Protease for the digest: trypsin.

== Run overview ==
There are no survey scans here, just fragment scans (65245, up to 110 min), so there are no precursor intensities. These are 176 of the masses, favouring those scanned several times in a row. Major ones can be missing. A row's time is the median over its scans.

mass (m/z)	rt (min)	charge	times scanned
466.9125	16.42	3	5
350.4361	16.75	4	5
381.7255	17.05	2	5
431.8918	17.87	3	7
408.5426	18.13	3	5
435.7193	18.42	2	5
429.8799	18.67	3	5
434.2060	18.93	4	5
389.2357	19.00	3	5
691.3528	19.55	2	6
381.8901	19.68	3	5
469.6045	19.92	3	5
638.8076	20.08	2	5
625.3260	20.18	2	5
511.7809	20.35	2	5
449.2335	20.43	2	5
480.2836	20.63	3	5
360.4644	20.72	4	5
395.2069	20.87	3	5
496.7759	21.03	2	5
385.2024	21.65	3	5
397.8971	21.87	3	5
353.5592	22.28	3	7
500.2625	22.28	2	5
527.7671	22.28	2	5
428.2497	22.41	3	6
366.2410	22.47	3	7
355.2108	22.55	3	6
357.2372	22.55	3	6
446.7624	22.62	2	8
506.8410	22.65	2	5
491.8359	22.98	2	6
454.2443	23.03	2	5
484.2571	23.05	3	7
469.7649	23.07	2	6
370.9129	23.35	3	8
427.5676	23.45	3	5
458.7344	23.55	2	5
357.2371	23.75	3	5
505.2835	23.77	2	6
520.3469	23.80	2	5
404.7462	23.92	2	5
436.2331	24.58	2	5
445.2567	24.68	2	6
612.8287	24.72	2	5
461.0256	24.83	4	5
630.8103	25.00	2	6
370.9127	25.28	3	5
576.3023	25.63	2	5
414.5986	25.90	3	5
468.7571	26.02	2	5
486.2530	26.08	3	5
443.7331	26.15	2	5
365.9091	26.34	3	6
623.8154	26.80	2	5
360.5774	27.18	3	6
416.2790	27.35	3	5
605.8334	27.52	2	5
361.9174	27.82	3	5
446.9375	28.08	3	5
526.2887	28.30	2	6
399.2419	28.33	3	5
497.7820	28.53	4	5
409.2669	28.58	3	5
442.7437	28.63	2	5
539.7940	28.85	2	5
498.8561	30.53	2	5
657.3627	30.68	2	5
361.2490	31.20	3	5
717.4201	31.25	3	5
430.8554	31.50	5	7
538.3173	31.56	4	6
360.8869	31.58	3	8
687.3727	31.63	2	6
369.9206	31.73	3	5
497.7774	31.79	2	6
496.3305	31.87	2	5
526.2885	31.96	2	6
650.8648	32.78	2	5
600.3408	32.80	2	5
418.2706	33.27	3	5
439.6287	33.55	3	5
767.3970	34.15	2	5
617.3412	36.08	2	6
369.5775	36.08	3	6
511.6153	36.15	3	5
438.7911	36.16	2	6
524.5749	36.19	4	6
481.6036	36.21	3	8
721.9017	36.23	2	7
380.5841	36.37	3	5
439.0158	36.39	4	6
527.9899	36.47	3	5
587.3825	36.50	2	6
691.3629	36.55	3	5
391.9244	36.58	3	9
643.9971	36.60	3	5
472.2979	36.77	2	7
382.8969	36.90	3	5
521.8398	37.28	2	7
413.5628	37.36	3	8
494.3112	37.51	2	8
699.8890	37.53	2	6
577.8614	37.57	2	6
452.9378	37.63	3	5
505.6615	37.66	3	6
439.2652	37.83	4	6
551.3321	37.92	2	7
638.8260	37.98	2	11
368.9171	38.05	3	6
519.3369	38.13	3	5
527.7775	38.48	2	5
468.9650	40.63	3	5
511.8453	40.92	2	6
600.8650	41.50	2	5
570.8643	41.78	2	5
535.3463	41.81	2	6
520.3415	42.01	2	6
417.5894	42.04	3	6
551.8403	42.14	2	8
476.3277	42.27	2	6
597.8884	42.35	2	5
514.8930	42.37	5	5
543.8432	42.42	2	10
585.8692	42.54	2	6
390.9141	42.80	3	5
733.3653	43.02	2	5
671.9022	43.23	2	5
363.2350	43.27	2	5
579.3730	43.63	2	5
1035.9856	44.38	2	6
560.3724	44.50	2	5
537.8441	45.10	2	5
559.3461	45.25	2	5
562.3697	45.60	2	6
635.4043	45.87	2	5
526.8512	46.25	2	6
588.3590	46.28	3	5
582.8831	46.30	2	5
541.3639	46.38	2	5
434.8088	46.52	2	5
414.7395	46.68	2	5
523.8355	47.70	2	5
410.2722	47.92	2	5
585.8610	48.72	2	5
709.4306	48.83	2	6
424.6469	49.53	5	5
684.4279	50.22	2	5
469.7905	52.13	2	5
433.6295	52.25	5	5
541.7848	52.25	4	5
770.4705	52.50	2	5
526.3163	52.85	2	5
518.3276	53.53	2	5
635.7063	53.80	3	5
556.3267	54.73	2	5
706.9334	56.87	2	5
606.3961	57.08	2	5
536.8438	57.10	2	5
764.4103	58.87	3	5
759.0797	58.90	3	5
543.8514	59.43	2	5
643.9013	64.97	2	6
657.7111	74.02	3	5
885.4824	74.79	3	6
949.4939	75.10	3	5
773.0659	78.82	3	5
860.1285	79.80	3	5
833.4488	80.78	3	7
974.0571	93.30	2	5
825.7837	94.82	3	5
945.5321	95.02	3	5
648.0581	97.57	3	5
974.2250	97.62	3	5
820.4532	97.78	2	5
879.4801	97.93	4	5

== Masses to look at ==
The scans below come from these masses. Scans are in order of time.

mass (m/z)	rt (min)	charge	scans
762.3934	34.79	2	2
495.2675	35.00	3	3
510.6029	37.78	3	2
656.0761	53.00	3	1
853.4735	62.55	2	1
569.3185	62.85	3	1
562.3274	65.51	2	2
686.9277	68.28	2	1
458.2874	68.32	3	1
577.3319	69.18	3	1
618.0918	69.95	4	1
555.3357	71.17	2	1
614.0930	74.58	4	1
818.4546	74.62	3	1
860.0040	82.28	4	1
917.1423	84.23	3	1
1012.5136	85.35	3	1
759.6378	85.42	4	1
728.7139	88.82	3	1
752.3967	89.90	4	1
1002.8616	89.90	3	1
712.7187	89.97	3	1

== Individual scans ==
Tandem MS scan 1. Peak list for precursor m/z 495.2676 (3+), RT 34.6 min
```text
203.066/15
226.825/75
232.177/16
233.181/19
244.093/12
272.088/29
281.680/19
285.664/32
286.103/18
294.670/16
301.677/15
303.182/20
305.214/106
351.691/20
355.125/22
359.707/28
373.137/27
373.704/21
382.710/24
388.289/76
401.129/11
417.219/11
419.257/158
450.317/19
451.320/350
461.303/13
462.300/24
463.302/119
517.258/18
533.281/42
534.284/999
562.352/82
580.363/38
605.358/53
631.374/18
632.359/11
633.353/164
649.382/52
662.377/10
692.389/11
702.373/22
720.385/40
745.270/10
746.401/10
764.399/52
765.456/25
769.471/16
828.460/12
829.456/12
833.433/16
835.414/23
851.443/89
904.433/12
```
Leading candidate: [TMTpro]-NDVSDS[Dehydrated]EK[TMTpro]
Chance of being right: 0.75
Could also be: [TMTpro]-NDVSDSE[Dehydrated]K[TMTpro] (0.15)
Ion assignments (first sequence):
```text
203.066/15 (int(SD))
226.825/75 (none)
232.177/16 (none)
233.181/19 (none)
244.093/12 (none)
272.088/29 (int(SDS[Dehydrated]))
281.680/19 (y2-H2O^2)
285.664/32 (none)
286.103/18 (none)
294.670/16 (none)
301.677/15 (none)
303.182/20 (none)
305.214/106 (cleaved tag)
351.691/20 (none)
355.125/22 (none)
359.707/28 (none)
373.137/27 (none)
373.704/21 (y4-H2O^2)
382.710/24 (y4^2)
388.289/76 (none)
401.129/11 (int(SDS[Dehydrated]E))
417.219/11 (y5-H2O^2)
419.257/158 (b1)
450.317/19 (none)
451.320/350 (y1)
461.303/13 (none)
462.300/24 (none)
463.302/119 (none)
517.258/18 (b2-NH3)
533.281/42 (none)
534.284/999 (b2)
562.352/82 (y2-H2O)
580.363/38 (y2)
605.358/53 (a3)
631.374/18 (y3-H2O)
632.359/11 (y3-NH3)
633.353/164 (b3)
649.382/52 (y3)
662.377/10 (none)
692.389/11 (a4)
702.373/22 (b4-H2O)
720.385/40 (b4)
745.270/10 (none)
746.401/10 (y4-H2O)
764.399/52 (none)
765.456/25 (none)
769.471/16 (none)
828.460/12 (none)
829.456/12 (none)
833.433/16 (y5-H2O)
835.414/23 (b5)
851.443/89 (y5)
904.433/12 (b6)
```

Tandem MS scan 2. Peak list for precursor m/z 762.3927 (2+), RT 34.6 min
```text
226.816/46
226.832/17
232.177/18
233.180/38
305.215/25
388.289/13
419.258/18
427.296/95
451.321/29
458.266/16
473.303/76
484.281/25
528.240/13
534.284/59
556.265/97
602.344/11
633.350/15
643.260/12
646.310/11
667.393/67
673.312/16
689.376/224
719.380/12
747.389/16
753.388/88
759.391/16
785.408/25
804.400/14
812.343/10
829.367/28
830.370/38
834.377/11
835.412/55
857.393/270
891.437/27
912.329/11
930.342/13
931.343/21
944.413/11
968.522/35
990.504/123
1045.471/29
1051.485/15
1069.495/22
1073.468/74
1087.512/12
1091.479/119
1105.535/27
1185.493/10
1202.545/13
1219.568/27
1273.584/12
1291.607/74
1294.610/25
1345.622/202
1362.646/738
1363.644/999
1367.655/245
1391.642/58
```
Leading candidate: [TMTpro]-NDVSDSEK[TMTpro] with a sodium ion in place of a proton (+21.982 Da) (unlocalised)
Chance of being right: 0.90
Ion assignments:
```text
226.816/46 (none)
226.832/17 (none)
232.177/18 (none)
233.180/38 (none)
305.215/25 (cleaved tag)
388.289/13 (none)
419.258/18 (b1)
427.296/95 (none)
451.321/29 (y1)
458.266/16 (none)
473.303/76 (none)
484.281/25 (none)
528.240/13 (none)
534.284/59 (b2)
556.265/97 (none)
602.344/11 (none)
633.350/15 (b3)
643.260/12 (none)
646.310/11 (none)
667.393/67 (y3)
673.312/16 (none)
689.376/224 (none)
719.380/12 (none)
747.389/16 (none)
753.388/88 (precursor-H2O^2)
759.391/16 (none)
785.408/25 (none)
804.400/14 (y4)
812.343/10 (none)
829.367/28 (none)
830.370/38 (none)
834.377/11 (none)
835.412/55 (none)
857.393/270 (b5)
891.437/27 (y5)
912.329/11 (none)
930.342/13 (none)
931.343/21 (none)
944.413/11 (none)
968.522/35 (none)
990.504/123 (y6)
1045.471/29 (a7)
1051.485/15 (none)
1069.495/22 (none)
1073.468/74 (b7)
1087.512/12 (y7-H2O)
1091.479/119 (none)
1105.535/27 (y7)
1185.493/10 (none)
1202.545/13 (none)
1219.568/27 (none)
1273.584/12 (none)
1291.607/74 (none)
1294.610/25 (none)
1345.622/202 (none)
1362.646/738 (none)
1363.644/999 (none)
1367.655/245 (none)
1391.642/58 (none)
```

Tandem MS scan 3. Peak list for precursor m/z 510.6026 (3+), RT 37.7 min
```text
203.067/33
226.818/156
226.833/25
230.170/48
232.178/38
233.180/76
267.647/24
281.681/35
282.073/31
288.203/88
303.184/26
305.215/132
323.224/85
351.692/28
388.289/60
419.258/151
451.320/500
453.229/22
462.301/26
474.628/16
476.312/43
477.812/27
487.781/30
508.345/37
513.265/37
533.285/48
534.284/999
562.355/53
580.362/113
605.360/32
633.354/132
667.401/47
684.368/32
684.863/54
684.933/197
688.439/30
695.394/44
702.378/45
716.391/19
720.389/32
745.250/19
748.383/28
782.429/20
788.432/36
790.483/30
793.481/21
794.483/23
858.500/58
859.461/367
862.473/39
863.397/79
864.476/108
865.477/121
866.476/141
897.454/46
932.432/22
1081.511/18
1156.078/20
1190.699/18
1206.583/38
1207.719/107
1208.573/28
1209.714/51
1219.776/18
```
Compared with scan 2, this peptide measures about 6.02 Da heavier. Shared peaks include scan 2's b1, b2, b3, y1 and y3. Shifted by that mass: that scan's b5 to 863.397, y5 to 897.454.
Leading candidate: [TMTpro]-NDVS[Formyl]DSEK[TMTpro]
Chance of being right: 0.70
Could also be: [TMTpro]-NDVSDS[Formyl]EK[TMTpro] (0.20)
Ion assignments (first sequence):
```text
203.067/33 (int(DS))
226.818/156 (none)
226.833/25 (none)
230.170/48 (none)
232.178/38 (none)
233.180/76 (none)
267.647/24 (none)
281.681/35 (y2-H2O^2)
282.073/31 (none)
288.203/88 (none)
303.184/26 (none)
305.215/132 (cleaved tag)
323.224/85 (none)
351.692/28 (none)
388.289/60 (none)
419.258/151 (b1)
451.320/500 (y1)
453.229/22 (none)
462.301/26 (none)
474.628/16 (none)
476.312/43 (none)
477.812/27 (none)
487.781/30 (none)
508.345/37 (none)
513.265/37 (none)
533.285/48 (none)
534.284/999 (b2)
562.355/53 (y2-H2O)
580.362/113 (y2)
605.360/32 (a3)
633.354/132 (b3)
667.401/47 (y3)
684.368/32 (none)
684.863/54 (none)
684.933/197 (none)
688.439/30 (none)
695.394/44 (none)
702.378/45 (none)
716.391/19 (none)
720.389/32 (a4)
745.250/19 (none)
748.383/28 (b4)
782.429/20 (y4)
788.432/36 (none)
790.483/30 (none)
793.481/21 (none)
794.483/23 (none)
858.500/58 (none)
859.461/367 (none)
862.473/39 (none)
863.397/79 (b5)
864.476/108 (none)
865.477/121 (none)
866.476/141 (none)
897.454/46 (y5)
932.432/22 (b6-H2O)
1081.511/18 (none)
1156.078/20 (none)
1190.699/18 (none)
1206.583/38 (none)
1207.719/107 (none)
1208.573/28 (none)
1209.714/51 (none)
1219.776/18 (none)
```

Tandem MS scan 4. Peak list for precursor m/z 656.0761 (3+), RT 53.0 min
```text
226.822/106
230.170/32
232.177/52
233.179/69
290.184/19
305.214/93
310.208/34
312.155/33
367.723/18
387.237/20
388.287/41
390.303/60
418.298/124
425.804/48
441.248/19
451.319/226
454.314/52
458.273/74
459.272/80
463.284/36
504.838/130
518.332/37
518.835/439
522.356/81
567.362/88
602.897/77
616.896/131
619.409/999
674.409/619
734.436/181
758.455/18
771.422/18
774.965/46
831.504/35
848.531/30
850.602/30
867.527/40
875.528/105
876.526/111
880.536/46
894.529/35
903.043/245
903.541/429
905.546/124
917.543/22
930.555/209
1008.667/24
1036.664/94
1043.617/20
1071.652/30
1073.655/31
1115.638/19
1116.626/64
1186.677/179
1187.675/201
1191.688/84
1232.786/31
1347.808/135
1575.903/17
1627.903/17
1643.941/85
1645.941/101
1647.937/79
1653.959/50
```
Leading candidate: [TMTpro]-IK[TMTpro]GEPVDPAK[TMTpro]
Chance of being right: 0.99
Ion assignments:
```text
226.822/106 (none)
230.170/32 (none)
232.177/52 (none)
233.179/69 (none)
290.184/19 (none)
305.214/93 (cleaved tag)
310.208/34 (y3^2)
312.155/33 (int(PVD))
367.723/18 (y4^2)
387.237/20 (none)
388.287/41 (none)
390.303/60 (a1)
418.298/124 (b1)
425.804/48 (b2^2)
441.248/19 (none)
451.319/226 (y1)
454.314/52 (b3^2)
458.273/74 (none)
459.272/80 (none)
463.284/36 (none)
504.838/130 (none)
518.332/37 (none)
518.835/439 (b4^2)
522.356/81 (y2)
567.362/88 (b5^2)
602.897/77 (none)
616.896/131 (b6^2)
619.409/999 (y3)
674.409/619 (b7^2)
734.436/181 (y4)
758.455/18 (b9^2)
771.422/18 (none)
774.965/46 (y9^2)
831.504/35 (none)
848.531/30 (none)
850.602/30 (b2)
867.527/40 (none)
875.528/105 (none)
876.526/111 (none)
880.536/46 (none)
894.529/35 (none)
903.043/245 (none)
903.541/429 (none)
905.546/124 (none)
917.543/22 (none)
930.555/209 (y6)
1008.667/24 (a4)
1036.664/94 (b4)
1043.617/20 (none)
1071.652/30 (none)
1073.655/31 (none)
1115.638/19 (none)
1116.626/64 (y8)
1186.677/179 (none)
1187.675/201 (none)
1191.688/84 (none)
1232.786/31 (b6)
1347.808/135 (b7)
1575.903/17 (none)
1627.903/17 (none)
1643.941/85 (none)
1645.941/101 (none)
1647.937/79 (none)
1653.959/50 (none)
```

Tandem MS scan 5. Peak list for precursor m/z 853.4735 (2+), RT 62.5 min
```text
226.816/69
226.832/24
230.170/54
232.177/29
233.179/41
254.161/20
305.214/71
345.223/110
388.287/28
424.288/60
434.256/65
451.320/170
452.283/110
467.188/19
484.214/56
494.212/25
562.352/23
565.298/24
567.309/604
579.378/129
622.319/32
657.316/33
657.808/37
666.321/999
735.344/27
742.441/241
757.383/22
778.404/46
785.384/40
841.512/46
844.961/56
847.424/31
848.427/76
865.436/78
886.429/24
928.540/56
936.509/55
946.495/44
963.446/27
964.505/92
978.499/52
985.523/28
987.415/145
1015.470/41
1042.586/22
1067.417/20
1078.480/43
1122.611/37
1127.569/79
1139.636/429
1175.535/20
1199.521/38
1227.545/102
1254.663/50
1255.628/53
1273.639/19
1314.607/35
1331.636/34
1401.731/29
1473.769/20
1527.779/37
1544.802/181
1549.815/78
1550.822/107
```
Leading candidate: [TMTpro]-FDPNSVYQK[TMTpro]
Chance of being right: 0.99
Ion assignments:
```text
226.816/69 (none)
226.832/24 (none)
230.170/54 (none)
232.177/29 (none)
233.179/41 (none)
254.161/20 (none)
305.214/71 (cleaved tag)
345.223/110 (none)
388.287/28 (none)
424.288/60 (a1)
434.256/65 (none)
451.320/170 (y1)
452.283/110 (b1)
467.188/19 (none)
484.214/56 (none)
494.212/25 (none)
562.352/23 (y2-NH3)
565.298/24 (none)
567.309/604 (b2)
579.378/129 (y2)
622.319/32 (none)
657.316/33 (none)
657.808/37 (none)
666.321/999 (none)
735.344/27 (none)
742.441/241 (y3)
757.383/22 (none)
778.404/46 (b4)
785.384/40 (none)
841.512/46 (y4)
844.961/56 (precursor-NH3^2)
847.424/31 (b5-H2O)
848.427/76 (none)
865.436/78 (b5)
886.429/24 (none)
928.540/56 (y5)
936.509/55 (a6)
946.495/44 (b6-H2O)
963.446/27 (none)
964.505/92 (b6)
978.499/52 (none)
985.523/28 (none)
987.415/145 (none)
1015.470/41 (none)
1042.586/22 (y6)
1067.417/20 (none)
1078.480/43 (none)
1122.611/37 (y7-NH3)
1127.569/79 (b7)
1139.636/429 (y7)
1175.535/20 (none)
1199.521/38 (none)
1227.545/102 (none)
1254.663/50 (y8)
1255.628/53 (b8)
1273.639/19 (none)
1314.607/35 (none)
1331.636/34 (none)
1401.731/29 (none)
1473.769/20 (none)
1527.779/37 (none)
1544.802/181 (none)
1549.815/78 (none)
1550.822/107 (none)
```
Probably mixed in: [TMTpro]-EMGYTEPDPRDDLSGMDVAR/3 at m/z 853.40, with y3 345.223, b2 565.298, b3 622.319, y7 735.344, b4 785.384, y8 848.427, b5 886.429, b6 1015.470, y10 1078.480, b8 1227.545, y12 1331.636

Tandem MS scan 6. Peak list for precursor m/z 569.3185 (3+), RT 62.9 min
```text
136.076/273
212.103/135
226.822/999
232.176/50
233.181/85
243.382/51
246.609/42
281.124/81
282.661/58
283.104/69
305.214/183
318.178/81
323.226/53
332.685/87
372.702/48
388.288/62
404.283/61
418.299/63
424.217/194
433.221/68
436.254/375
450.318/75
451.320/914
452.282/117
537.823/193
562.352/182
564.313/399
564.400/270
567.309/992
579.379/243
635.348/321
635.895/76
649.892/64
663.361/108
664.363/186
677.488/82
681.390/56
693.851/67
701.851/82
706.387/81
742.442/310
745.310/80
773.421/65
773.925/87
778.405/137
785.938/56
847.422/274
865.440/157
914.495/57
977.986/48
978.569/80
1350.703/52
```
The same neutral mass as scan 5, at another charge and at about the same time. Shared peaks include that scan's b1, b2, b4, b5, y1, y2 and y3.
Leading candidate: [TMTpro]-FDPNSVYQK[TMTpro]
Chance of being right: 0.99
Ion assignments:
```text
136.076/273 (Y immonium)
212.103/135 (int(PN))
226.822/999 (none)
232.176/50 (none)
233.181/85 (none)
243.382/51 (none)
246.609/42 (none)
281.124/81 (none)
282.661/58 (none)
283.104/69 (none)
305.214/183 (cleaved tag)
318.178/81 (none)
323.226/53 (none)
332.685/87 (none)
372.702/48 (none)
388.288/62 (none)
404.283/61 (none)
418.299/63 (none)
424.217/194 (none)
433.221/68 (none)
436.254/375 (none)
450.318/75 (none)
451.320/914 (y1)
452.282/117 (b1)
537.823/193 (none)
562.352/182 (y2-NH3)
564.313/399 (none)
564.400/270 (none)
567.309/992 (b2)
579.379/243 (y2)
635.348/321 (none)
635.895/76 (none)
649.892/64 (none)
663.361/108 (none)
664.363/186 (b3)
677.488/82 (none)
681.390/56 (none)
693.851/67 (none)
701.851/82 (none)
706.387/81 (none)
742.442/310 (y3)
745.310/80 (none)
773.421/65 (none)
773.925/87 (none)
778.405/137 (b4)
785.938/56 (none)
847.422/274 (b5-H2O)
865.440/157 (b5)
914.495/57 (none)
977.986/48 (none)
978.569/80 (none)
1350.703/52 (none)
```

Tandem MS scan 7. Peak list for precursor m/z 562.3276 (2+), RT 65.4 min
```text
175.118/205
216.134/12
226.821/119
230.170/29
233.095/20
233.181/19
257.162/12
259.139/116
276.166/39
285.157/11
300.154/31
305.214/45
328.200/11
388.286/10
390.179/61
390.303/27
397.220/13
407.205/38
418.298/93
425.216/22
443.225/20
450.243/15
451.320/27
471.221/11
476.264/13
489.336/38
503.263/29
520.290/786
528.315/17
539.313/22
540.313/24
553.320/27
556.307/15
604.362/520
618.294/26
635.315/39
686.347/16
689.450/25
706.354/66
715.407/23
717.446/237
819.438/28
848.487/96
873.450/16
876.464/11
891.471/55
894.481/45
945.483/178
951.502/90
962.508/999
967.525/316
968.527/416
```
Leading candidate: [TMTpro]-LADIMTR
Chance of being right: 0.99
Ion assignments:
```text
175.118/205 (y1)
216.134/12 (none)
226.821/119 (none)
230.170/29 (none)
233.095/20 (int(MT))
233.181/19 (none)
257.162/12 (none)
259.139/116 (y2-NH3)
276.166/39 (y2)
285.157/11 (none)
300.154/31 (int(ADI))
305.214/45 (cleaved tag)
328.200/11 (none)
388.286/10 (none)
390.179/61 (y3-NH3)
390.303/27 (a1)
397.220/13 (none)
407.205/38 (y3)
418.298/93 (b1)
425.216/22 (none)
443.225/20 (none)
450.243/15 (none)
451.320/27 (none)
471.221/11 (none)
476.264/13 (none)
489.336/38 (b2)
503.263/29 (y4-NH3)
520.290/786 (y4)
528.315/17 (none)
539.313/22 (none)
540.313/24 (none)
553.320/27 (precursor-H2O^2)
556.307/15 (none)
604.362/520 (b3)
618.294/26 (y5-NH3)
635.315/39 (y5)
686.347/16 (none)
689.450/25 (a4)
706.354/66 (y6)
715.407/23 (none)
717.446/237 (b4)
819.438/28 (none)
848.487/96 (b5)
873.450/16 (none)
876.464/11 (none)
891.471/55 (none)
894.481/45 (none)
945.483/178 (none)
951.502/90 (none)
962.508/999 (none)
967.525/316 (none)
968.527/416 (none)
```

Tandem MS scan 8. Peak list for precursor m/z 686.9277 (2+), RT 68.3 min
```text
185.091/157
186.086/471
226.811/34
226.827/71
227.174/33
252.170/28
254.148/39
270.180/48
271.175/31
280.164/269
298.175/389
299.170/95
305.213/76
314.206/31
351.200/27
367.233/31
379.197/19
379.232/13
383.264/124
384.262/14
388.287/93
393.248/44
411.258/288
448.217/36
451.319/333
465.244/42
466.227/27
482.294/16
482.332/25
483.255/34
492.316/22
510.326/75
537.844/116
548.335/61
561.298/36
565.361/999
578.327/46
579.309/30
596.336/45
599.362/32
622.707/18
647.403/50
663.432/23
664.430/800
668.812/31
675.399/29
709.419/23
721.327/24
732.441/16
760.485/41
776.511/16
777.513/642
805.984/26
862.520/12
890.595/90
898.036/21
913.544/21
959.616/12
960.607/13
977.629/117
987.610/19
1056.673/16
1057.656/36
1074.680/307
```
Leading candidate: ANIPSILVNK[TMTpro]
Chance of being right: 0.85
Could also be: ANIPSIIVNK[TMTpro] (0.10)
Ion assignments (first sequence):
```text
185.091/157 (int(PS))
186.086/471 (b2)
226.811/34 (none)
226.827/71 (none)
227.174/33 (int(IL))
252.170/28 (none)
254.148/39 (none)
270.180/48 (none)
271.175/31 (a3)
280.164/269 (int(IPS-H2O))
298.175/389 (int(IPS))
299.170/95 (b3)
305.213/76 (cleaved tag)
314.206/31 (int(SIL))
351.200/27 (none)
367.233/31 (none)
379.197/19 (b4-NH3)
379.232/13 (none)
383.264/124 (none)
384.262/14 (none)
388.287/93 (none)
393.248/44 (none)
411.258/288 (int(IPSI))
448.217/36 (none)
451.319/333 (y1)
465.244/42 (b5-H2O)
466.227/27 (b5-NH3)
482.294/16 (none)
482.332/25 (none)
483.255/34 (b5)
492.316/22 (none)
510.326/75 (int(PSILV))
537.844/116 (y7^2)
548.335/61 (y2-NH3)
561.298/36 (none)
565.361/999 (y2)
578.327/46 (b6-H2O)
579.309/30 (b6-NH3)
596.336/45 (b6)
599.362/32 (none)
622.707/18 (none)
647.403/50 (y3-NH3)
663.432/23 (none)
664.430/800 (y3)
668.812/31 (none)
675.399/29 (none)
709.419/23 (b7)
721.327/24 (none)
732.441/16 (none)
760.485/41 (y4-NH3)
776.511/16 (none)
777.513/642 (y4)
805.984/26 (none)
862.520/12 (none)
890.595/90 (y5)
898.036/21 (none)
913.544/21 (none)
959.616/12 (y6-H2O)
960.607/13 (y6-NH3)
977.629/117 (y6)
987.610/19 (none)
1056.673/16 (y7-H2O)
1057.656/36 (y7-NH3)
1074.680/307 (y7)
```

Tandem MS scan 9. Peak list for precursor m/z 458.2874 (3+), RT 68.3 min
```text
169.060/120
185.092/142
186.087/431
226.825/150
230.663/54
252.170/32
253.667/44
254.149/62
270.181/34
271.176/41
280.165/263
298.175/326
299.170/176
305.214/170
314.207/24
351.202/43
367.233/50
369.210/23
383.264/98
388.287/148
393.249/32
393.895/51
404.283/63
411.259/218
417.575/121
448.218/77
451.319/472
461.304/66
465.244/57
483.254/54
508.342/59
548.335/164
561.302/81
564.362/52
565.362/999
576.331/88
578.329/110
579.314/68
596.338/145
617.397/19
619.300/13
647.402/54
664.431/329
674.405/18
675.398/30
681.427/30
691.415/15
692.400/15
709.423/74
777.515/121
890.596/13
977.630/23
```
Same neutral mass as scan 8, in a different charge state and at about the same time. Recurring here: scan 8's b6, b7, y1, y2, y3, y4, y5 and y6.
Leading candidate: ANIPSILVNK[TMTpro]
Chance of being right: 0.85
Could also be: ANIPSIIVNK[TMTpro] (0.10)
Ion assignments (first sequence):
```text
169.060/120 (b2-NH3)
185.092/142 (int(PS))
186.087/431 (b2)
226.825/150 (none)
230.663/54 (none)
252.170/32 (none)
253.667/44 (none)
254.149/62 (none)
270.181/34 (none)
271.176/41 (a3)
280.165/263 (int(IPS-H2O))
298.175/326 (int(IPS))
299.170/176 (b3)
305.214/170 (cleaved tag)
314.207/24 (int(SIL))
351.202/43 (none)
367.233/50 (none)
369.210/23 (none)
383.264/98 (none)
388.287/148 (none)
393.249/32 (none)
393.895/51 (none)
404.283/63 (none)
411.259/218 (int(IPSI))
417.575/121 (none)
448.218/77 (none)
451.319/472 (y1)
461.304/66 (none)
465.244/57 (b5-H2O)
483.254/54 (b5)
508.342/59 (none)
548.335/164 (y2-NH3)
561.302/81 (none)
564.362/52 (none)
565.362/999 (y2)
576.331/88 (none)
578.329/110 (b6-H2O)
579.314/68 (b6-NH3)
596.338/145 (b6)
617.397/19 (none)
619.300/13 (none)
647.402/54 (y3-NH3)
664.431/329 (y3)
674.405/18 (none)
675.398/30 (none)
681.427/30 (a7)
691.415/15 (b7-H2O)
692.400/15 (b7-NH3)
709.423/74 (b7)
777.515/121 (y4)
890.596/13 (y5)
977.630/23 (y6)
```

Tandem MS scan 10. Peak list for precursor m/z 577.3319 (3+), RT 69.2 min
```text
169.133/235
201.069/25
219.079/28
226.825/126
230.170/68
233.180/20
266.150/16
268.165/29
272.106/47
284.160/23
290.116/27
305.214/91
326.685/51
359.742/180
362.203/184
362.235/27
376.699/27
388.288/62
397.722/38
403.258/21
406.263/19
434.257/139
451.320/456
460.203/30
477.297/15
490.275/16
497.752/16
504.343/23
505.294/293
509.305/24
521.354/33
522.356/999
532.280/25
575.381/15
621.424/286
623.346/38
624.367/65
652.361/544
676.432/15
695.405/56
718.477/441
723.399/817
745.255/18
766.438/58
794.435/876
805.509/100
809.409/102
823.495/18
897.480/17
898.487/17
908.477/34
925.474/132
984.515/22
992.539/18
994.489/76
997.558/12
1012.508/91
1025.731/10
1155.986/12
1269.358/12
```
Leading candidate: [TMTpro]-EAFAAMSPVAK[TMTpro]
Chance of being right: 0.99
Ion assignments:
```text
169.133/235 (none)
201.069/25 (int(MS-H2O))
219.079/28 (int(MS))
226.825/126 (none)
230.170/68 (none)
233.180/20 (none)
266.150/16 (int(SPV-H2O))
268.165/29 (int(PVA))
272.106/47 (int(AMS-H2O))
284.160/23 (int(SPV))
290.116/27 (int(AMS))
305.214/91 (cleaved tag)
326.685/51 (none)
359.742/180 (y4^2)
362.203/184 (none)
362.235/27 (none)
376.699/27 (none)
388.288/62 (none)
397.722/38 (none)
403.258/21 (y5^2)
406.263/19 (a1)
434.257/139 (b1)
451.320/456 (y1)
460.203/30 (none)
477.297/15 (a2)
490.275/16 (none)
497.752/16 (none)
504.343/23 (y2-H2O)
505.294/293 (b2)
509.305/24 (none)
521.354/33 (none)
522.356/999 (y2)
532.280/25 (none)
575.381/15 (none)
621.424/286 (y3)
623.346/38 (none)
624.367/65 (a3)
652.361/544 (b3)
676.432/15 (none)
695.405/56 (a4)
718.477/441 (y4)
723.399/817 (b4)
745.255/18 (none)
766.438/58 (a5)
794.435/876 (b5)
805.509/100 (y5)
809.409/102 (none)
823.495/18 (none)
897.480/17 (a6)
898.487/17 (a6 isotope)
908.477/34 (none)
925.474/132 (b6)
984.515/22 (a7)
992.539/18 (none)
994.489/76 (b7-H2O)
997.558/12 (none)
1012.508/91 (b7)
1025.731/10 (none)
1155.986/12 (none)
1269.358/12 (none)
```

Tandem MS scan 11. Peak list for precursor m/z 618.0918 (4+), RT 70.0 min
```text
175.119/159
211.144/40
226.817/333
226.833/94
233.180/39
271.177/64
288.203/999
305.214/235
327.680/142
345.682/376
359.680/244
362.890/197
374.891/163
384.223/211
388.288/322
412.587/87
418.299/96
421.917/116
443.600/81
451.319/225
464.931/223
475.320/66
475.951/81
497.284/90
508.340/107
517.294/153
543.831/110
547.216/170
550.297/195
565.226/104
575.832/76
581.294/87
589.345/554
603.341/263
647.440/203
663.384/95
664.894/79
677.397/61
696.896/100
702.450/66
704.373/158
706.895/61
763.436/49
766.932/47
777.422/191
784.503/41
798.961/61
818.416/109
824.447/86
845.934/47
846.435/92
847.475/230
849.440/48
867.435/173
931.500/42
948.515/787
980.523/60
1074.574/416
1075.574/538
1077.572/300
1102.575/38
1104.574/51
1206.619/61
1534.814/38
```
Leading candidate: [TMTpro]-M[Oxidation]EHK[TMTpro]IEPLYDGPLFR
Chance of being right: 0.99
Ion assignments:
```text
175.119/159 (y1)
211.144/40 (none)
226.817/333 (none)
226.833/94 (none)
233.180/39 (none)
271.177/64 (none)
288.203/999 (none)
305.214/235 (cleaved tag)
327.680/142 (none)
345.682/376 (none)
359.680/244 (b3^2)
362.890/197 (none)
374.891/163 (none)
384.223/211 (b4^3)
388.288/322 (none)
412.587/87 (none)
418.299/96 (none)
421.917/116 (b5^3)
443.600/81 (none)
451.319/225 (none)
464.931/223 (b6^3)
475.320/66 (none)
475.951/81 (none)
497.284/90 (b7^3)
508.340/107 (none)
517.294/153 (b2-CH4SO)
543.831/110 (none)
547.216/170 (none)
550.297/195 (none)
565.226/104 (none)
575.832/76 (b4^2)
581.294/87 (b2)
589.345/554 (y5)
603.341/263 (none)
647.440/203 (none)
663.384/95 (none)
664.894/79 (none)
677.397/61 (none)
696.896/100 (b6^2)
702.450/66 (none)
704.373/158 (y6)
706.895/61 (none)
763.436/49 (none)
766.932/47 (none)
777.422/191 (none)
784.503/41 (none)
798.961/61 (none)
818.416/109 (none)
824.447/86 (none)
845.934/47 (none)
846.435/92 (none)
847.475/230 (none)
849.440/48 (none)
867.435/173 (y7)
931.500/42 (none)
948.515/787 (none)
980.523/60 (y8)
1074.574/416 (b13^2)
1075.574/538 (none)
1077.572/300 (y9)
1102.575/38 (none)
1104.574/51 (none)
1206.619/61 (y10)
1534.814/38 (none)
```

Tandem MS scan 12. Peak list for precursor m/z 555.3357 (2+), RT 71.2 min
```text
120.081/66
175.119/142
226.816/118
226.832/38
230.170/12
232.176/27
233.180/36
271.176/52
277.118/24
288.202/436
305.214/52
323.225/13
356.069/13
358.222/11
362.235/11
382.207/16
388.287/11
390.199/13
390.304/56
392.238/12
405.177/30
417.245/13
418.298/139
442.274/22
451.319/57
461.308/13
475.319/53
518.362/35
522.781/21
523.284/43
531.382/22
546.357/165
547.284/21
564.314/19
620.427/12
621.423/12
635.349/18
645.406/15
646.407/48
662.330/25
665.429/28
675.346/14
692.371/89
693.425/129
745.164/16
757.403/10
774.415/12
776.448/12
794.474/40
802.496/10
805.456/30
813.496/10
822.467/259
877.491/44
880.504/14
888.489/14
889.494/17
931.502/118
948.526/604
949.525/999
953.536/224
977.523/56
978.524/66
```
Leading candidate: [TMTpro]-LGAFEIR
Chance of being right: 0.99
Ion assignments:
```text
120.081/66 (F immonium)
175.119/142 (y1)
226.816/118 (none)
226.832/38 (none)
230.170/12 (none)
232.176/27 (none)
233.180/36 (none)
271.176/52 (y2-NH3)
277.118/24 (none)
288.202/436 (y2)
305.214/52 (cleaved tag)
323.225/13 (none)
356.069/13 (none)
358.222/11 (none)
362.235/11 (none)
382.207/16 (none)
388.287/11 (none)
390.199/13 (int(FEI))
390.304/56 (a1)
392.238/12 (none)
405.177/30 (int(GAFE))
417.245/13 (y3)
418.298/139 (b1)
442.274/22 (none)
451.319/57 (none)
461.308/13 (none)
475.319/53 (b2)
518.362/35 (a3)
522.781/21 (none)
523.284/43 (none)
531.382/22 (none)
546.357/165 (b3)
547.284/21 (y4-NH3)
564.314/19 (y4)
620.427/12 (none)
621.423/12 (none)
635.349/18 (y5)
645.406/15 (none)
646.407/48 (none)
662.330/25 (none)
665.429/28 (a4)
675.346/14 (y6-NH3)
692.371/89 (y6)
693.425/129 (b4)
745.164/16 (none)
757.403/10 (none)
774.415/12 (none)
776.448/12 (none)
794.474/40 (a5)
802.496/10 (none)
805.456/30 (none)
813.496/10 (none)
822.467/259 (b5)
877.491/44 (none)
880.504/14 (none)
888.489/14 (none)
889.494/17 (none)
931.502/118 (none)
948.526/604 (none)
949.525/999 (none)
953.536/224 (none)
977.523/56 (none)
978.524/66 (none)
```

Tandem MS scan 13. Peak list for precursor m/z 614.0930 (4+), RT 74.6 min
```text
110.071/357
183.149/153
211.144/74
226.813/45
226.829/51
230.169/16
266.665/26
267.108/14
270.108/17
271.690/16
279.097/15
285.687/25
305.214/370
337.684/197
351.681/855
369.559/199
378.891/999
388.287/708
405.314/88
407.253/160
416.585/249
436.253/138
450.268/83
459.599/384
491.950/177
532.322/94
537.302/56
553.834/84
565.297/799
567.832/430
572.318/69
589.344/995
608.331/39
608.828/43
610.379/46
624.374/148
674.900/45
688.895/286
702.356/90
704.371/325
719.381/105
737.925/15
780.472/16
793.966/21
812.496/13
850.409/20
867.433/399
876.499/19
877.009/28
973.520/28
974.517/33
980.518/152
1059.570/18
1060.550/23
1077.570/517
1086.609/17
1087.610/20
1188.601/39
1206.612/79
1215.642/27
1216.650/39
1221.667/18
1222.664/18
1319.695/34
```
Relative to scan 11, this peptide measures about 16.00 Da lighter. Recurring here: that scan's y5, y6, y7, y8, y9 and y10. Shifted by that mass, divided by the ion's charge: that scan's b2 to 565.297, b3^2 to 351.681, b4^2 to 567.832, b4^3 to 378.891, b5^3 to 416.585.
Leading candidate: [TMTpro]-MEHK[TMTpro]IEPLYDGPLFR
Chance of being right: 0.99
Ion assignments:
```text
110.071/357 (H immonium)
183.149/153 (int(PL-CO))
211.144/74 (int(PL))
226.813/45 (none)
226.829/51 (none)
230.169/16 (none)
266.665/26 (y4^2)
267.108/14 (int(EH))
270.108/17 (int(DGP))
271.690/16 (none)
279.097/15 (int(YD))
285.687/25 (none)
305.214/370 (cleaved tag)
337.684/197 (none)
351.681/855 (b3^2)
369.559/199 (none)
378.891/999 (b4^3)
388.287/708 (none)
405.314/88 (none)
407.253/160 (none)
416.585/249 (b5^3)
436.253/138 (b1)
450.268/83 (none)
459.599/384 (b6^3)
491.950/177 (b7^3)
532.322/94 (y4)
537.302/56 (a2)
553.834/84 (none)
565.297/799 (b2)
567.832/430 (b4^2)
572.318/69 (y5-NH3)
589.344/995 (y5)
608.331/39 (none)
608.828/43 (none)
610.379/46 (none)
624.374/148 (b5^2)
674.900/45 (none)
688.895/286 (b6^2)
702.356/90 (b3)
704.371/325 (y6)
719.381/105 (none)
737.925/15 (none)
780.472/16 (none)
793.966/21 (b8^2)
812.496/13 (int(EHK[TMTpro]I))
850.409/20 (y7-NH3)
867.433/399 (y7)
876.499/19 (y12^2)
877.009/28 (none)
973.520/28 (none)
974.517/33 (none)
980.518/152 (y8)
1059.570/18 (none)
1060.550/23 (y9-NH3)
1077.570/517 (y9)
1086.609/17 (none)
1087.610/20 (none)
1188.601/39 (y10-H2O)
1206.612/79 (y10)
1215.642/27 (none)
1216.650/39 (none)
1221.667/18 (none)
1222.664/18 (none)
1319.695/34 (y11)
```

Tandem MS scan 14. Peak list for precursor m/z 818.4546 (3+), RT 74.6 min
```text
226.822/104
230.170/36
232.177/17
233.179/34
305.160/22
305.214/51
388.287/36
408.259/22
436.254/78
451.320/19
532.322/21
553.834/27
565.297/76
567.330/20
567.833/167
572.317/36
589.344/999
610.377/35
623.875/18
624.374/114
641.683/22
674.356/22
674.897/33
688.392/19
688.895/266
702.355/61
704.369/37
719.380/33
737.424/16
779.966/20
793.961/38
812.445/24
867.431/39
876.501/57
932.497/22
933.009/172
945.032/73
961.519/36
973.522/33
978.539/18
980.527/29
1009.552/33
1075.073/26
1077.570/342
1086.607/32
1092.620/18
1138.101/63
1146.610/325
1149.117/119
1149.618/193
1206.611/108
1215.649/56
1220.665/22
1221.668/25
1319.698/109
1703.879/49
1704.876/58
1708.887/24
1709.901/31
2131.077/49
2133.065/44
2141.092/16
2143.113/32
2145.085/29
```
The same neutral mass as scan 13, at another charge and at about the same time. Recurring here: that scan's y5, y6, y7, y8, y9, y10, y11 and y12^2.
Leading candidate: [TMTpro]-MEHK[TMTpro]IEPLYDGPLFR
Chance of being right: 0.99
Ion assignments:
```text
226.822/104 (none)
230.170/36 (none)
232.177/17 (none)
233.179/34 (none)
305.160/22 (y2-NH3)
305.214/51 (cleaved tag)
388.287/36 (none)
408.259/22 (a1)
436.254/78 (b1)
451.320/19 (none)
532.322/21 (y4)
553.834/27 (none)
565.297/76 (b2)
567.330/20 (none)
567.833/167 (b4^2)
572.317/36 (y5-NH3)
589.344/999 (y5)
610.377/35 (none)
623.875/18 (none)
624.374/114 (b5^2)
641.683/22 (none)
674.356/22 (a3)
674.897/33 (none)
688.392/19 (none)
688.895/266 (b6^2)
702.355/61 (b3)
704.369/37 (y6)
719.380/33 (none)
737.424/16 (b7^2)
779.966/20 (none)
793.961/38 (b8^2)
812.445/24 (precursor-H2O^3)
867.431/39 (y7)
876.501/57 (y12^2)
932.497/22 (none)
933.009/172 (b10^2)
945.032/73 (y13^2)
961.519/36 (b11^2)
973.522/33 (none)
978.539/18 (none)
980.527/29 (y8)
1009.552/33 (y14^2)
1075.073/26 (none)
1077.570/342 (y9)
1086.607/32 (none)
1092.620/18 (none)
1138.101/63 (none)
1146.610/325 (none)
1149.117/119 (none)
1149.618/193 (none)
1206.611/108 (y10)
1215.649/56 (none)
1220.665/22 (none)
1221.668/25 (none)
1319.698/109 (y11)
1703.879/49 (none)
1704.876/58 (none)
1708.887/24 (none)
1709.901/31 (none)
2131.077/49 (none)
2133.065/44 (none)
2141.092/16 (none)
2143.113/32 (none)
2145.085/29 (none)
```

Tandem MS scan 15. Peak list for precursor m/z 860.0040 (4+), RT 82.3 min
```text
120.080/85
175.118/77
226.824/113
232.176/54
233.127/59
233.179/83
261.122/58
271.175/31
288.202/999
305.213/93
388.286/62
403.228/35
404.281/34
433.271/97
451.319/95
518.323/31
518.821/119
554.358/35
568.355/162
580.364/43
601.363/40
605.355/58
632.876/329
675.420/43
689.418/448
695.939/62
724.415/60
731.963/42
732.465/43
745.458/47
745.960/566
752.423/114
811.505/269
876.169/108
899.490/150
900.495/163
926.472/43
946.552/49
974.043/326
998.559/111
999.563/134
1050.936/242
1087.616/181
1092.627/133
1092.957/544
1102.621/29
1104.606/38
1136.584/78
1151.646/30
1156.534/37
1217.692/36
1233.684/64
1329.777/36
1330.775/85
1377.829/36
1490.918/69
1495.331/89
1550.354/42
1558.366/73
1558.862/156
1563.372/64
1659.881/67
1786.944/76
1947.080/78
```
Leading candidate: [TMTpro]-QGNK[TMTpro]VELLPENSEFK[TMTpro]PIVVDLR
Chance of being right: 0.99
Ion assignments:
```text
120.080/85 (F immonium)
175.118/77 (y1)
226.824/113 (none)
232.176/54 (none)
233.127/59 (none)
233.179/83 (none)
261.122/58 (none)
271.175/31 (y2-NH3)
288.202/999 (y2)
305.213/93 (cleaved tag)
388.286/62 (none)
403.228/35 (y3)
404.281/34 (none)
433.271/97 (b1)
451.319/95 (none)
518.323/31 (none)
518.821/119 (b4^2)
554.358/35 (none)
568.355/162 (b5^2)
580.364/43 (none)
601.363/40 (y5)
605.355/58 (none)
632.876/329 (b6^2)
675.420/43 (none)
689.418/448 (b7^2)
695.939/62 (y9^2)
724.415/60 (none)
731.963/42 (none)
732.465/43 (none)
745.458/47 (none)
745.960/566 (b8^2)
752.423/114 (none)
811.505/269 (y7)
876.169/108 (b15^3)
899.490/150 (none)
900.495/163 (none)
926.472/43 (none)
946.552/49 (none)
974.043/326 (y14^2)
998.559/111 (none)
999.563/134 (none)
1050.936/242 (none)
1087.616/181 (none)
1092.627/133 (none)
1092.957/544 (none)
1102.621/29 (none)
1104.606/38 (none)
1136.584/78 (none)
1151.646/30 (y17^2)
1156.534/37 (none)
1217.692/36 (none)
1233.684/64 (none)
1329.777/36 (none)
1330.775/85 (none)
1377.829/36 (b7)
1490.918/69 (b8)
1495.331/89 (none)
1550.354/42 (none)
1558.366/73 (none)
1558.862/156 (none)
1563.372/64 (none)
1659.881/67 (none)
1786.944/76 (none)
1947.080/78 (y14)
```
Probably mixed in: [TMTpro]-VNSFFVPYYNDDSGSEK[TMTpro]/3 at m/z 859.43, with y1 451.319, b2 518.323, y2 580.364, b3 605.355, y4 724.415, b4 752.423, b5 899.490, y6 926.472, b6 998.559

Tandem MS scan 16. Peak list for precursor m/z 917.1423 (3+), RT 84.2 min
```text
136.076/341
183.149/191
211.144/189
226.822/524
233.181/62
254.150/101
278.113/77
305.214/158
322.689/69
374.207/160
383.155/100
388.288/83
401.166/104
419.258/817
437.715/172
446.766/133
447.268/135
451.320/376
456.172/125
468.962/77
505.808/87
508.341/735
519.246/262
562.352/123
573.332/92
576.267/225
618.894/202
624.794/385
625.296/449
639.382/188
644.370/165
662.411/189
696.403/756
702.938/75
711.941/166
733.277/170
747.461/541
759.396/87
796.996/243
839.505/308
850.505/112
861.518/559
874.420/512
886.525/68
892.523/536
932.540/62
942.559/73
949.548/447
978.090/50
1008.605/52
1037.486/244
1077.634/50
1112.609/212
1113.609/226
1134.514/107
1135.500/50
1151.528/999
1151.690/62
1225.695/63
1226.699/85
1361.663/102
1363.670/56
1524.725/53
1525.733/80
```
Leading candidate: [TMTpro]-NPGADDYNPLYIYGPVGMGK[TMTpro]
Chance of being right: 0.99
Ion assignments:
```text
136.076/341 (Y immonium)
183.149/191 (int(PL-CO))
211.144/189 (int(PL))
226.822/524 (none)
233.181/62 (none)
254.150/101 (int(GPV))
278.113/77 (int(YN))
305.214/158 (cleaved tag)
322.689/69 (none)
374.207/160 (int(PLY))
383.155/100 (none)
388.288/83 (none)
401.166/104 (none)
419.258/817 (b1)
437.715/172 (none)
446.766/133 (y6^2)
447.268/135 (y6^2 isotope)
451.320/376 (y1)
456.172/125 (int(PGADD))
468.962/77 (none)
505.808/87 (none)
508.341/735 (y2)
519.246/262 (none)
562.352/123 (none)
573.332/92 (b3)
576.267/225 (none)
618.894/202 (none)
624.794/385 (none)
625.296/449 (none)
639.382/188 (y3)
644.370/165 (b4)
662.411/189 (none)
696.403/756 (y4)
702.938/75 (none)
711.941/166 (none)
733.277/170 (none)
747.461/541 (none)
759.396/87 (b5)
796.996/243 (none)
839.505/308 (none)
850.505/112 (none)
861.518/559 (none)
874.420/512 (b6)
886.525/68 (none)
892.523/536 (y6)
932.540/62 (none)
942.559/73 (none)
949.548/447 (y7)
978.090/50 (none)
1008.605/52 (none)
1037.486/244 (b7)
1077.634/50 (none)
1112.609/212 (y8)
1113.609/226 (y8 isotope)
1134.514/107 (none)
1135.500/50 (none)
1151.528/999 (b8)
1151.690/62 (none)
1225.695/63 (y9)
1226.699/85 (y9 isotope)
1361.663/102 (b10)
1363.670/56 (none)
1524.725/53 (b11)
1525.733/80 (b11 isotope)
```

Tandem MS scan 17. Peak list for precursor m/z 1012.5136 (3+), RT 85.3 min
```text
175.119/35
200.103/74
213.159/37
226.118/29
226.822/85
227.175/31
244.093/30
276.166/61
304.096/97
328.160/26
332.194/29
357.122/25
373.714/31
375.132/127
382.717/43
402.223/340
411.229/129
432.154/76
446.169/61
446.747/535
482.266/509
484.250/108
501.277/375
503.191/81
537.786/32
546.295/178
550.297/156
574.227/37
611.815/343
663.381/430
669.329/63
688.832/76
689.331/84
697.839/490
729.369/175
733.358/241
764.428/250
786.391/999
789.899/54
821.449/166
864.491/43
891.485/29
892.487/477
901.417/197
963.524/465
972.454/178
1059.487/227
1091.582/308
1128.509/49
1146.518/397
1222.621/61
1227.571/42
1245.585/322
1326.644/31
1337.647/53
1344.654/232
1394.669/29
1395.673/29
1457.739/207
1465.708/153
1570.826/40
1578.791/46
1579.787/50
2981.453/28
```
Leading candidate: [TMTpro]-NMITGAAQMDGAILVVSSADGPMPQTR
Chance of being right: 0.99
Ion assignments:
```text
175.119/35 (y1)
200.103/74 (int(AQ))
213.159/37 (int(LV))
226.118/29 (int(PQ))
226.822/85 (none)
227.175/31 (int(IL))
244.093/30 (int(DGA))
276.166/61 (y2)
304.096/97 (int(MDG))
328.160/26 (int(GAAQ))
332.194/29 (none)
357.122/25 (none)
373.714/31 (none)
375.132/127 (int(QMD))
382.717/43 (none)
402.223/340 (none)
411.229/129 (none)
432.154/76 (int(QMDG))
446.169/61 (int(AQMD))
446.747/535 (none)
482.266/509 (none)
484.250/108 (y4-NH3)
501.277/375 (y4)
503.191/81 (none)
537.786/32 (none)
546.295/178 (none)
550.297/156 (b2)
574.227/37 (none)
611.815/343 (none)
663.381/430 (b3)
669.329/63 (none)
688.832/76 (none)
689.331/84 (none)
697.839/490 (none)
729.369/175 (y6)
733.358/241 (none)
764.428/250 (b4)
786.391/999 (y7)
789.899/54 (none)
821.449/166 (b5)
864.491/43 (a6)
891.485/29 (none)
892.487/477 (b6)
901.417/197 (y8)
963.524/465 (b7)
972.454/178 (y9)
1059.487/227 (y10)
1091.582/308 (b8)
1128.509/49 (y11-H2O)
1146.518/397 (y11)
1222.621/61 (b9)
1227.571/42 (y12-H2O)
1245.585/322 (y12)
1326.644/31 (y13-H2O)
1337.647/53 (b10)
1344.654/232 (y13)
1394.669/29 (b11)
1395.673/29 (b11 isotope)
1457.739/207 (y14)
1465.708/153 (b12)
1570.826/40 (y15)
1578.791/46 (b13)
1579.787/50 (b13 isotope)
2981.453/28 (none)
```

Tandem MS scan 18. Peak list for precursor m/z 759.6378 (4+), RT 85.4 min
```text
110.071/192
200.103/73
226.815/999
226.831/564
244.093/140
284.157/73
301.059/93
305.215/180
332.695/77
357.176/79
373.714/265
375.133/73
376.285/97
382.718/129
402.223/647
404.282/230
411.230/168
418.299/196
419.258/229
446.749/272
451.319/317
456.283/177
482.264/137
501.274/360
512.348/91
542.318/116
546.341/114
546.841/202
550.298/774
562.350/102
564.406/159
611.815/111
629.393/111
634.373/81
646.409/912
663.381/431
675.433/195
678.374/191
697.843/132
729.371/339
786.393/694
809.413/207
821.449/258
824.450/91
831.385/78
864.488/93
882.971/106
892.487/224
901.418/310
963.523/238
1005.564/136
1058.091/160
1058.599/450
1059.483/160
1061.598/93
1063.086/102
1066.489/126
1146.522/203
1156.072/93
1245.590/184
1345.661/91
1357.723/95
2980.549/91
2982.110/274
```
The same neutral mass as scan 17, at another charge and at about the same time. Recurring here: scan 17's b7, y4, y6, y7, y8, y10, y11 and y12.
Leading candidate: [TMTpro]-NMITGAAQMDGAILVVSSADGPMPQTR
Chance of being right: 0.99
Ion assignments:
```text
110.071/192 (none)
200.103/73 (int(GAA))
226.815/999 (none)
226.831/564 (none)
244.093/140 (int(DGA))
284.157/73 (none)
301.059/93 (none)
305.215/180 (cleaved tag)
332.695/77 (none)
357.176/79 (int(DGAI))
373.714/265 (none)
375.133/73 (int(QMD))
376.285/97 (none)
382.718/129 (none)
402.223/647 (none)
404.282/230 (none)
411.230/168 (none)
418.299/196 (none)
419.258/229 (b1)
446.749/272 (none)
451.319/317 (none)
456.283/177 (none)
482.264/137 (none)
501.274/360 (y4)
512.348/91 (none)
542.318/116 (none)
546.341/114 (none)
546.841/202 (none)
550.298/774 (b2)
562.350/102 (none)
564.406/159 (none)
611.815/111 (none)
629.393/111 (none)
634.373/81 (none)
646.409/912 (none)
663.381/431 (b3)
675.433/195 (none)
678.374/191 (none)
697.843/132 (none)
729.371/339 (y6)
786.393/694 (y7)
809.413/207 (none)
821.449/258 (b5)
824.450/91 (none)
831.385/78 (none)
864.488/93 (a6)
882.971/106 (none)
892.487/224 (b6)
901.418/310 (y8)
963.523/238 (b7)
1005.564/136 (none)
1058.091/160 (none)
1058.599/450 (none)
1059.483/160 (y10)
1061.598/93 (none)
1063.086/102 (none)
1066.489/126 (none)
1146.522/203 (y11)
1156.072/93 (none)
1245.590/184 (y12)
1345.661/91 (none)
1357.723/95 (none)
2980.549/91 (none)
2982.110/274 (none)
```

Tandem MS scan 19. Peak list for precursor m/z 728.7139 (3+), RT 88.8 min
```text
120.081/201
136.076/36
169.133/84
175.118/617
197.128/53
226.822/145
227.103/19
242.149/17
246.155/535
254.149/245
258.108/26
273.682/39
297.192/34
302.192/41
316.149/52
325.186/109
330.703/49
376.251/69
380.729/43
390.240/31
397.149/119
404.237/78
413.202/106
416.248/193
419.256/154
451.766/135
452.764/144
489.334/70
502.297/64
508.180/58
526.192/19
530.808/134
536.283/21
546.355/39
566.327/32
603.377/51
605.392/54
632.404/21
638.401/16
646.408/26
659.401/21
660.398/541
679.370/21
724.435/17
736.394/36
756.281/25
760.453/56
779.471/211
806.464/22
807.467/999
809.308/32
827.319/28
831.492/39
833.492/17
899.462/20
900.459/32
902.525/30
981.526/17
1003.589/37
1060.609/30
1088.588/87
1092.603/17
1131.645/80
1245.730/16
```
Leading candidate: [TMTpro]-ALGGGFPVGALLATEEC[Trioxidation]AR
Chance of being right: 0.90
Ion assignments:
```text
120.081/201 (F immonium)
136.076/36 (none)
169.133/84 (int(PV-CO))
175.118/617 (y1)
197.128/53 (int(PV))
226.822/145 (none)
227.103/19 (none)
242.149/17 (int(GAL))
246.155/535 (y2)
254.149/245 (int(PVG))
258.108/26 (none)
273.682/39 (none)
297.192/34 (none)
302.192/41 (none)
316.149/52 (none)
325.186/109 (int(PVGA))
330.703/49 (none)
376.251/69 (b1)
380.729/43 (none)
390.240/31 (none)
397.149/119 (y3)
404.237/78 (none)
413.202/106 (none)
416.248/193 (none)
419.256/154 (none)
451.766/135 (none)
452.764/144 (none)
489.334/70 (b2)
502.297/64 (none)
508.180/58 (y4-H2O)
526.192/19 (y4)
530.808/134 (none)
536.283/21 (none)
546.355/39 (b3)
566.327/32 (none)
603.377/51 (b4)
605.392/54 (none)
632.404/21 (a5)
638.401/16 (none)
646.408/26 (none)
659.401/21 (none)
660.398/541 (b5)
679.370/21 (none)
724.435/17 (none)
736.394/36 (none)
756.281/25 (y6)
760.453/56 (none)
779.471/211 (a6)
806.464/22 (none)
807.467/999 (b6)
809.308/32 (y7-H2O)
827.319/28 (y7)
831.492/39 (none)
833.492/17 (none)
899.462/20 (none)
900.459/32 (none)
902.525/30 (none)
981.526/17 (none)
1003.589/37 (b8)
1060.609/30 (b9)
1088.588/87 (none)
1092.603/17 (none)
1131.645/80 (b10)
1245.730/16 (none)
```

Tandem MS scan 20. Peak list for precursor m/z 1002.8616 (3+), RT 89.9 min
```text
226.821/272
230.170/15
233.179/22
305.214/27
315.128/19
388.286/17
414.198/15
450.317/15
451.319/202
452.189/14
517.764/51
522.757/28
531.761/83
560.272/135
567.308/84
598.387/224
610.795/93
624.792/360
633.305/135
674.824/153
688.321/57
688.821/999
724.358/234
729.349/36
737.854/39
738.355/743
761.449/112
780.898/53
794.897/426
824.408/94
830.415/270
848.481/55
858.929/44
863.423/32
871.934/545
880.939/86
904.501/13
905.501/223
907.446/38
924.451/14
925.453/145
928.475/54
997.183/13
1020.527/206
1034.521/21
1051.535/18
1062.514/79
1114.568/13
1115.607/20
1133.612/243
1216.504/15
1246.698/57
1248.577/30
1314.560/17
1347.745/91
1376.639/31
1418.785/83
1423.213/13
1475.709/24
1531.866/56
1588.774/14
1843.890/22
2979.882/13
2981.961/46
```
Leading candidate: [TMTpro]-FDEQTHGEQVLATILDGSYFK[TMTpro]
Chance of being right: 0.99
Ion assignments:
```text
226.821/272 (none)
230.170/15 (none)
233.179/22 (none)
305.214/27 (cleaved tag)
315.128/19 (int(GEQ))
388.286/17 (none)
414.198/15 (int(GEQV))
450.317/15 (none)
451.319/202 (y1)
452.189/14 (int(HGEQ))
517.764/51 (none)
522.757/28 (b6-H2O^2)
531.761/83 (b6^2)
560.272/135 (b7^2)
567.308/84 (b2)
598.387/224 (y2)
610.795/93 (none)
624.792/360 (b8^2)
633.305/135 (none)
674.824/153 (none)
688.321/57 (none)
688.821/999 (b9^2)
724.358/234 (none)
729.349/36 (b10-H2O^2)
737.854/39 (none)
738.355/743 (b10^2)
761.449/112 (y3)
780.898/53 (none)
794.897/426 (b11^2)
824.408/94 (b4)
830.415/270 (b12^2)
848.481/55 (y4)
858.929/44 (none)
863.423/32 (none)
871.934/545 (b13-H2O^2)
880.939/86 (b13^2)
904.501/13 (none)
905.501/223 (y5)
907.446/38 (b5-H2O)
924.451/14 (none)
925.453/145 (b5)
928.475/54 (b14-H2O^2)
997.183/13 (precursor-NH3^3)
1020.527/206 (y6)
1034.521/21 (a6)
1051.535/18 (b16^2)
1062.514/79 (b6)
1114.568/13 (none)
1115.607/20 (y7-H2O)
1133.612/243 (y7)
1216.504/15 (none)
1246.698/57 (y8)
1248.577/30 (b8)
1314.560/17 (none)
1347.745/91 (y9)
1376.639/31 (b9)
1418.785/83 (y10)
1423.213/13 (none)
1475.709/24 (b10)
1531.866/56 (y11)
1588.774/14 (b11)
1843.890/22 (none)
2979.882/13 (none)
2981.961/46 (none)
```

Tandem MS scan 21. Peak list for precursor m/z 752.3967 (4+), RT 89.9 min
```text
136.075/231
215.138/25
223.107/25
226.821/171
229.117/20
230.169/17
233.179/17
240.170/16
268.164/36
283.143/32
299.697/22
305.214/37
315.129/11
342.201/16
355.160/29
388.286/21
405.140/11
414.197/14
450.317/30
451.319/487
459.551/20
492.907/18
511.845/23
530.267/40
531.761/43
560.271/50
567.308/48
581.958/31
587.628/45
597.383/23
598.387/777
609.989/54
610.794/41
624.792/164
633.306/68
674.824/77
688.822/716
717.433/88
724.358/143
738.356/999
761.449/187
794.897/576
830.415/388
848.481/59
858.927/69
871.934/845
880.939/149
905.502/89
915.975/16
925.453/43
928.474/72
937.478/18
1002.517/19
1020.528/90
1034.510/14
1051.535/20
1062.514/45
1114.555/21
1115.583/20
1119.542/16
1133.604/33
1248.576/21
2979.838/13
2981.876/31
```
The same neutral mass as scan 20, at another charge and at about the same time. The peaks in common include that scan's b16^2, y1, y2, y3, y4, y5, y6 and y7.
Leading candidate: [TMTpro]-FDEQTHGEQVLATILDGSYFK[TMTpro]
Chance of being right: 0.99
Ion assignments:
```text
136.075/231 (Y immonium)
215.138/25 (int(TI))
223.107/25 (none)
226.821/171 (none)
229.117/20 (int(LD))
230.169/17 (none)
233.179/17 (none)
240.170/16 (none)
268.164/36 (none)
283.143/32 (none)
299.697/22 (y2^2)
305.214/37 (cleaved tag)
315.129/11 (int(GEQ))
342.201/16 (int(ILD))
355.160/29 (none)
388.286/21 (none)
405.140/11 (none)
414.197/14 (int(GEQV))
450.317/30 (none)
451.319/487 (y1)
459.551/20 (none)
492.907/18 (none)
511.845/23 (none)
530.267/40 (none)
531.761/43 (b6^2)
560.271/50 (b7^2)
567.308/48 (b2)
581.958/31 (none)
587.628/45 (none)
597.383/23 (none)
598.387/777 (y2)
609.989/54 (none)
610.794/41 (none)
624.792/164 (b8^2)
633.306/68 (none)
674.824/77 (none)
688.822/716 (b9^2)
717.433/88 (none)
724.358/143 (none)
738.356/999 (b10^2)
761.449/187 (y3)
794.897/576 (b11^2)
830.415/388 (b12^2)
848.481/59 (y4)
858.927/69 (none)
871.934/845 (b13-H2O^2)
880.939/149 (b13^2)
905.502/89 (y5)
915.975/16 (none)
925.453/43 (b5)
928.474/72 (b14-H2O^2)
937.478/18 (b14^2)
1002.517/19 (y6-H2O)
1020.528/90 (y6)
1034.510/14 (none)
1051.535/20 (b16^2)
1062.514/45 (b6)
1114.555/21 (b18-H2O^2)
1115.583/20 (none)
1119.542/16 (b7)
1133.604/33 (y7)
1248.576/21 (b8)
2979.838/13 (none)
2981.876/31 (none)
```

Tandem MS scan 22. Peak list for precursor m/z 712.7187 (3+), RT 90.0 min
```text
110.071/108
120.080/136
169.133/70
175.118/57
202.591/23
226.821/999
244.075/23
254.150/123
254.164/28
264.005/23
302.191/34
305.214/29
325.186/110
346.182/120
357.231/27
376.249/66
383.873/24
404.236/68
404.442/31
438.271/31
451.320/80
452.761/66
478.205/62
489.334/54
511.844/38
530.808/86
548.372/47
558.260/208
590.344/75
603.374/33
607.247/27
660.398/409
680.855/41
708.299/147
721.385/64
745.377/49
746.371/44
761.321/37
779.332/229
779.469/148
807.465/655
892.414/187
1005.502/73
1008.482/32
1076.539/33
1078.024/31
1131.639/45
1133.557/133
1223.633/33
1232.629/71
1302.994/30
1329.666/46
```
Against scan 19, this peptide measures about 47.99 Da lighter. Shared peaks include scan 19's b1, b2, b4, b5, b6, b10 and y1. Moved by the same mass: scan 19's y4 to 478.205, y6 to 708.299, y7 to 779.332.
Leading candidate: [TMTpro]-ALGGGFPVGALLATEECAR
Chance of being right: 0.99
Ion assignments:
```text
110.071/108 (none)
120.080/136 (F immonium)
169.133/70 (none)
175.118/57 (y1)
202.591/23 (none)
226.821/999 (none)
244.075/23 (none)
254.150/123 (int(PVG))
254.164/28 (none)
264.005/23 (none)
302.191/34 (none)
305.214/29 (cleaved tag)
325.186/110 (int(PVGA))
346.182/120 (none)
357.231/27 (none)
376.249/66 (b1)
383.873/24 (none)
404.236/68 (none)
404.442/31 (none)
438.271/31 (int(PVGAL))
451.320/80 (none)
452.761/66 (none)
478.205/62 (y4)
489.334/54 (b2)
511.844/38 (none)
530.808/86 (none)
548.372/47 (none)
558.260/208 (none)
590.344/75 (none)
603.374/33 (b4)
607.247/27 (y5)
660.398/409 (b5)
680.855/41 (none)
708.299/147 (y6)
721.385/64 (none)
745.377/49 (none)
746.371/44 (none)
761.321/37 (y7-H2O)
779.332/229 (y7)
779.469/148 (a6)
807.465/655 (b6)
892.414/187 (y8)
1005.502/73 (y9)
1008.482/32 (none)
1076.539/33 (y10)
1078.024/31 (none)
1131.639/45 (b10)
1133.557/133 (y11)
1223.633/33 (none)
1232.629/71 (y12)
1302.994/30 (none)
1329.666/46 (y13)
```

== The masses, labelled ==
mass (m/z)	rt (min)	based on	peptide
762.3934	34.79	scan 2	[TMTpro]-NDVSDSEK[TMTpro] + a sodium ion in place of a proton (+21.982 Da) (site open)
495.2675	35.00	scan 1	[TMTpro]-NDVSDS[Dehydrated]EK[TMTpro] (site uncertain)
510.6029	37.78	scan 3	[TMTpro]-NDVS[Formyl]DSEK[TMTpro] (site uncertain)
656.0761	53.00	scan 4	[TMTpro]-IK[TMTpro]GEPVDPAK[TMTpro]
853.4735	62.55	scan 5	[TMTpro]-FDPNSVYQK[TMTpro]
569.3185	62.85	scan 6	[TMTpro]-FDPNSVYQK[TMTpro]
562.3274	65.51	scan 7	[TMTpro]-LADIMTR
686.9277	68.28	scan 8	ANIPSILVNK[TMTpro]
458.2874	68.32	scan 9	ANIPSILVNK[TMTpro]
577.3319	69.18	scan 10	[TMTpro]-EAFAAMSPVAK[TMTpro]
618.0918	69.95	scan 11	[TMTpro]-M[Oxidation]EHK[TMTpro]IEPLYDGPLFR
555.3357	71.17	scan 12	[TMTpro]-LGAFEIR
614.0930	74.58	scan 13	[TMTpro]-MEHK[TMTpro]IEPLYDGPLFR
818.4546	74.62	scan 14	[TMTpro]-MEHK[TMTpro]IEPLYDGPLFR
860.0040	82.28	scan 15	[TMTpro]-QGNK[TMTpro]VELLPENSEFK[TMTpro]PIVVDLR
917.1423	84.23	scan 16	[TMTpro]-NPGADDYNPLYIYGPVGMGK[TMTpro]
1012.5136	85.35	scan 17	[TMTpro]-NMITGAAQMDGAILVVSSADGPMPQTR
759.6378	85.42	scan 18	[TMTpro]-NMITGAAQMDGAILVVSSADGPMPQTR
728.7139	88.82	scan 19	[TMTpro]-ALGGGFPVGALLATEEC[Trioxidation]AR
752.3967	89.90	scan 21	[TMTpro]-FDEQTHGEQVLATILDGSYFK[TMTpro]
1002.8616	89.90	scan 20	[TMTpro]-FDEQTHGEQVLATILDGSYFK[TMTpro]
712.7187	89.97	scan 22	[TMTpro]-ALGGGFPVGALLATEECAR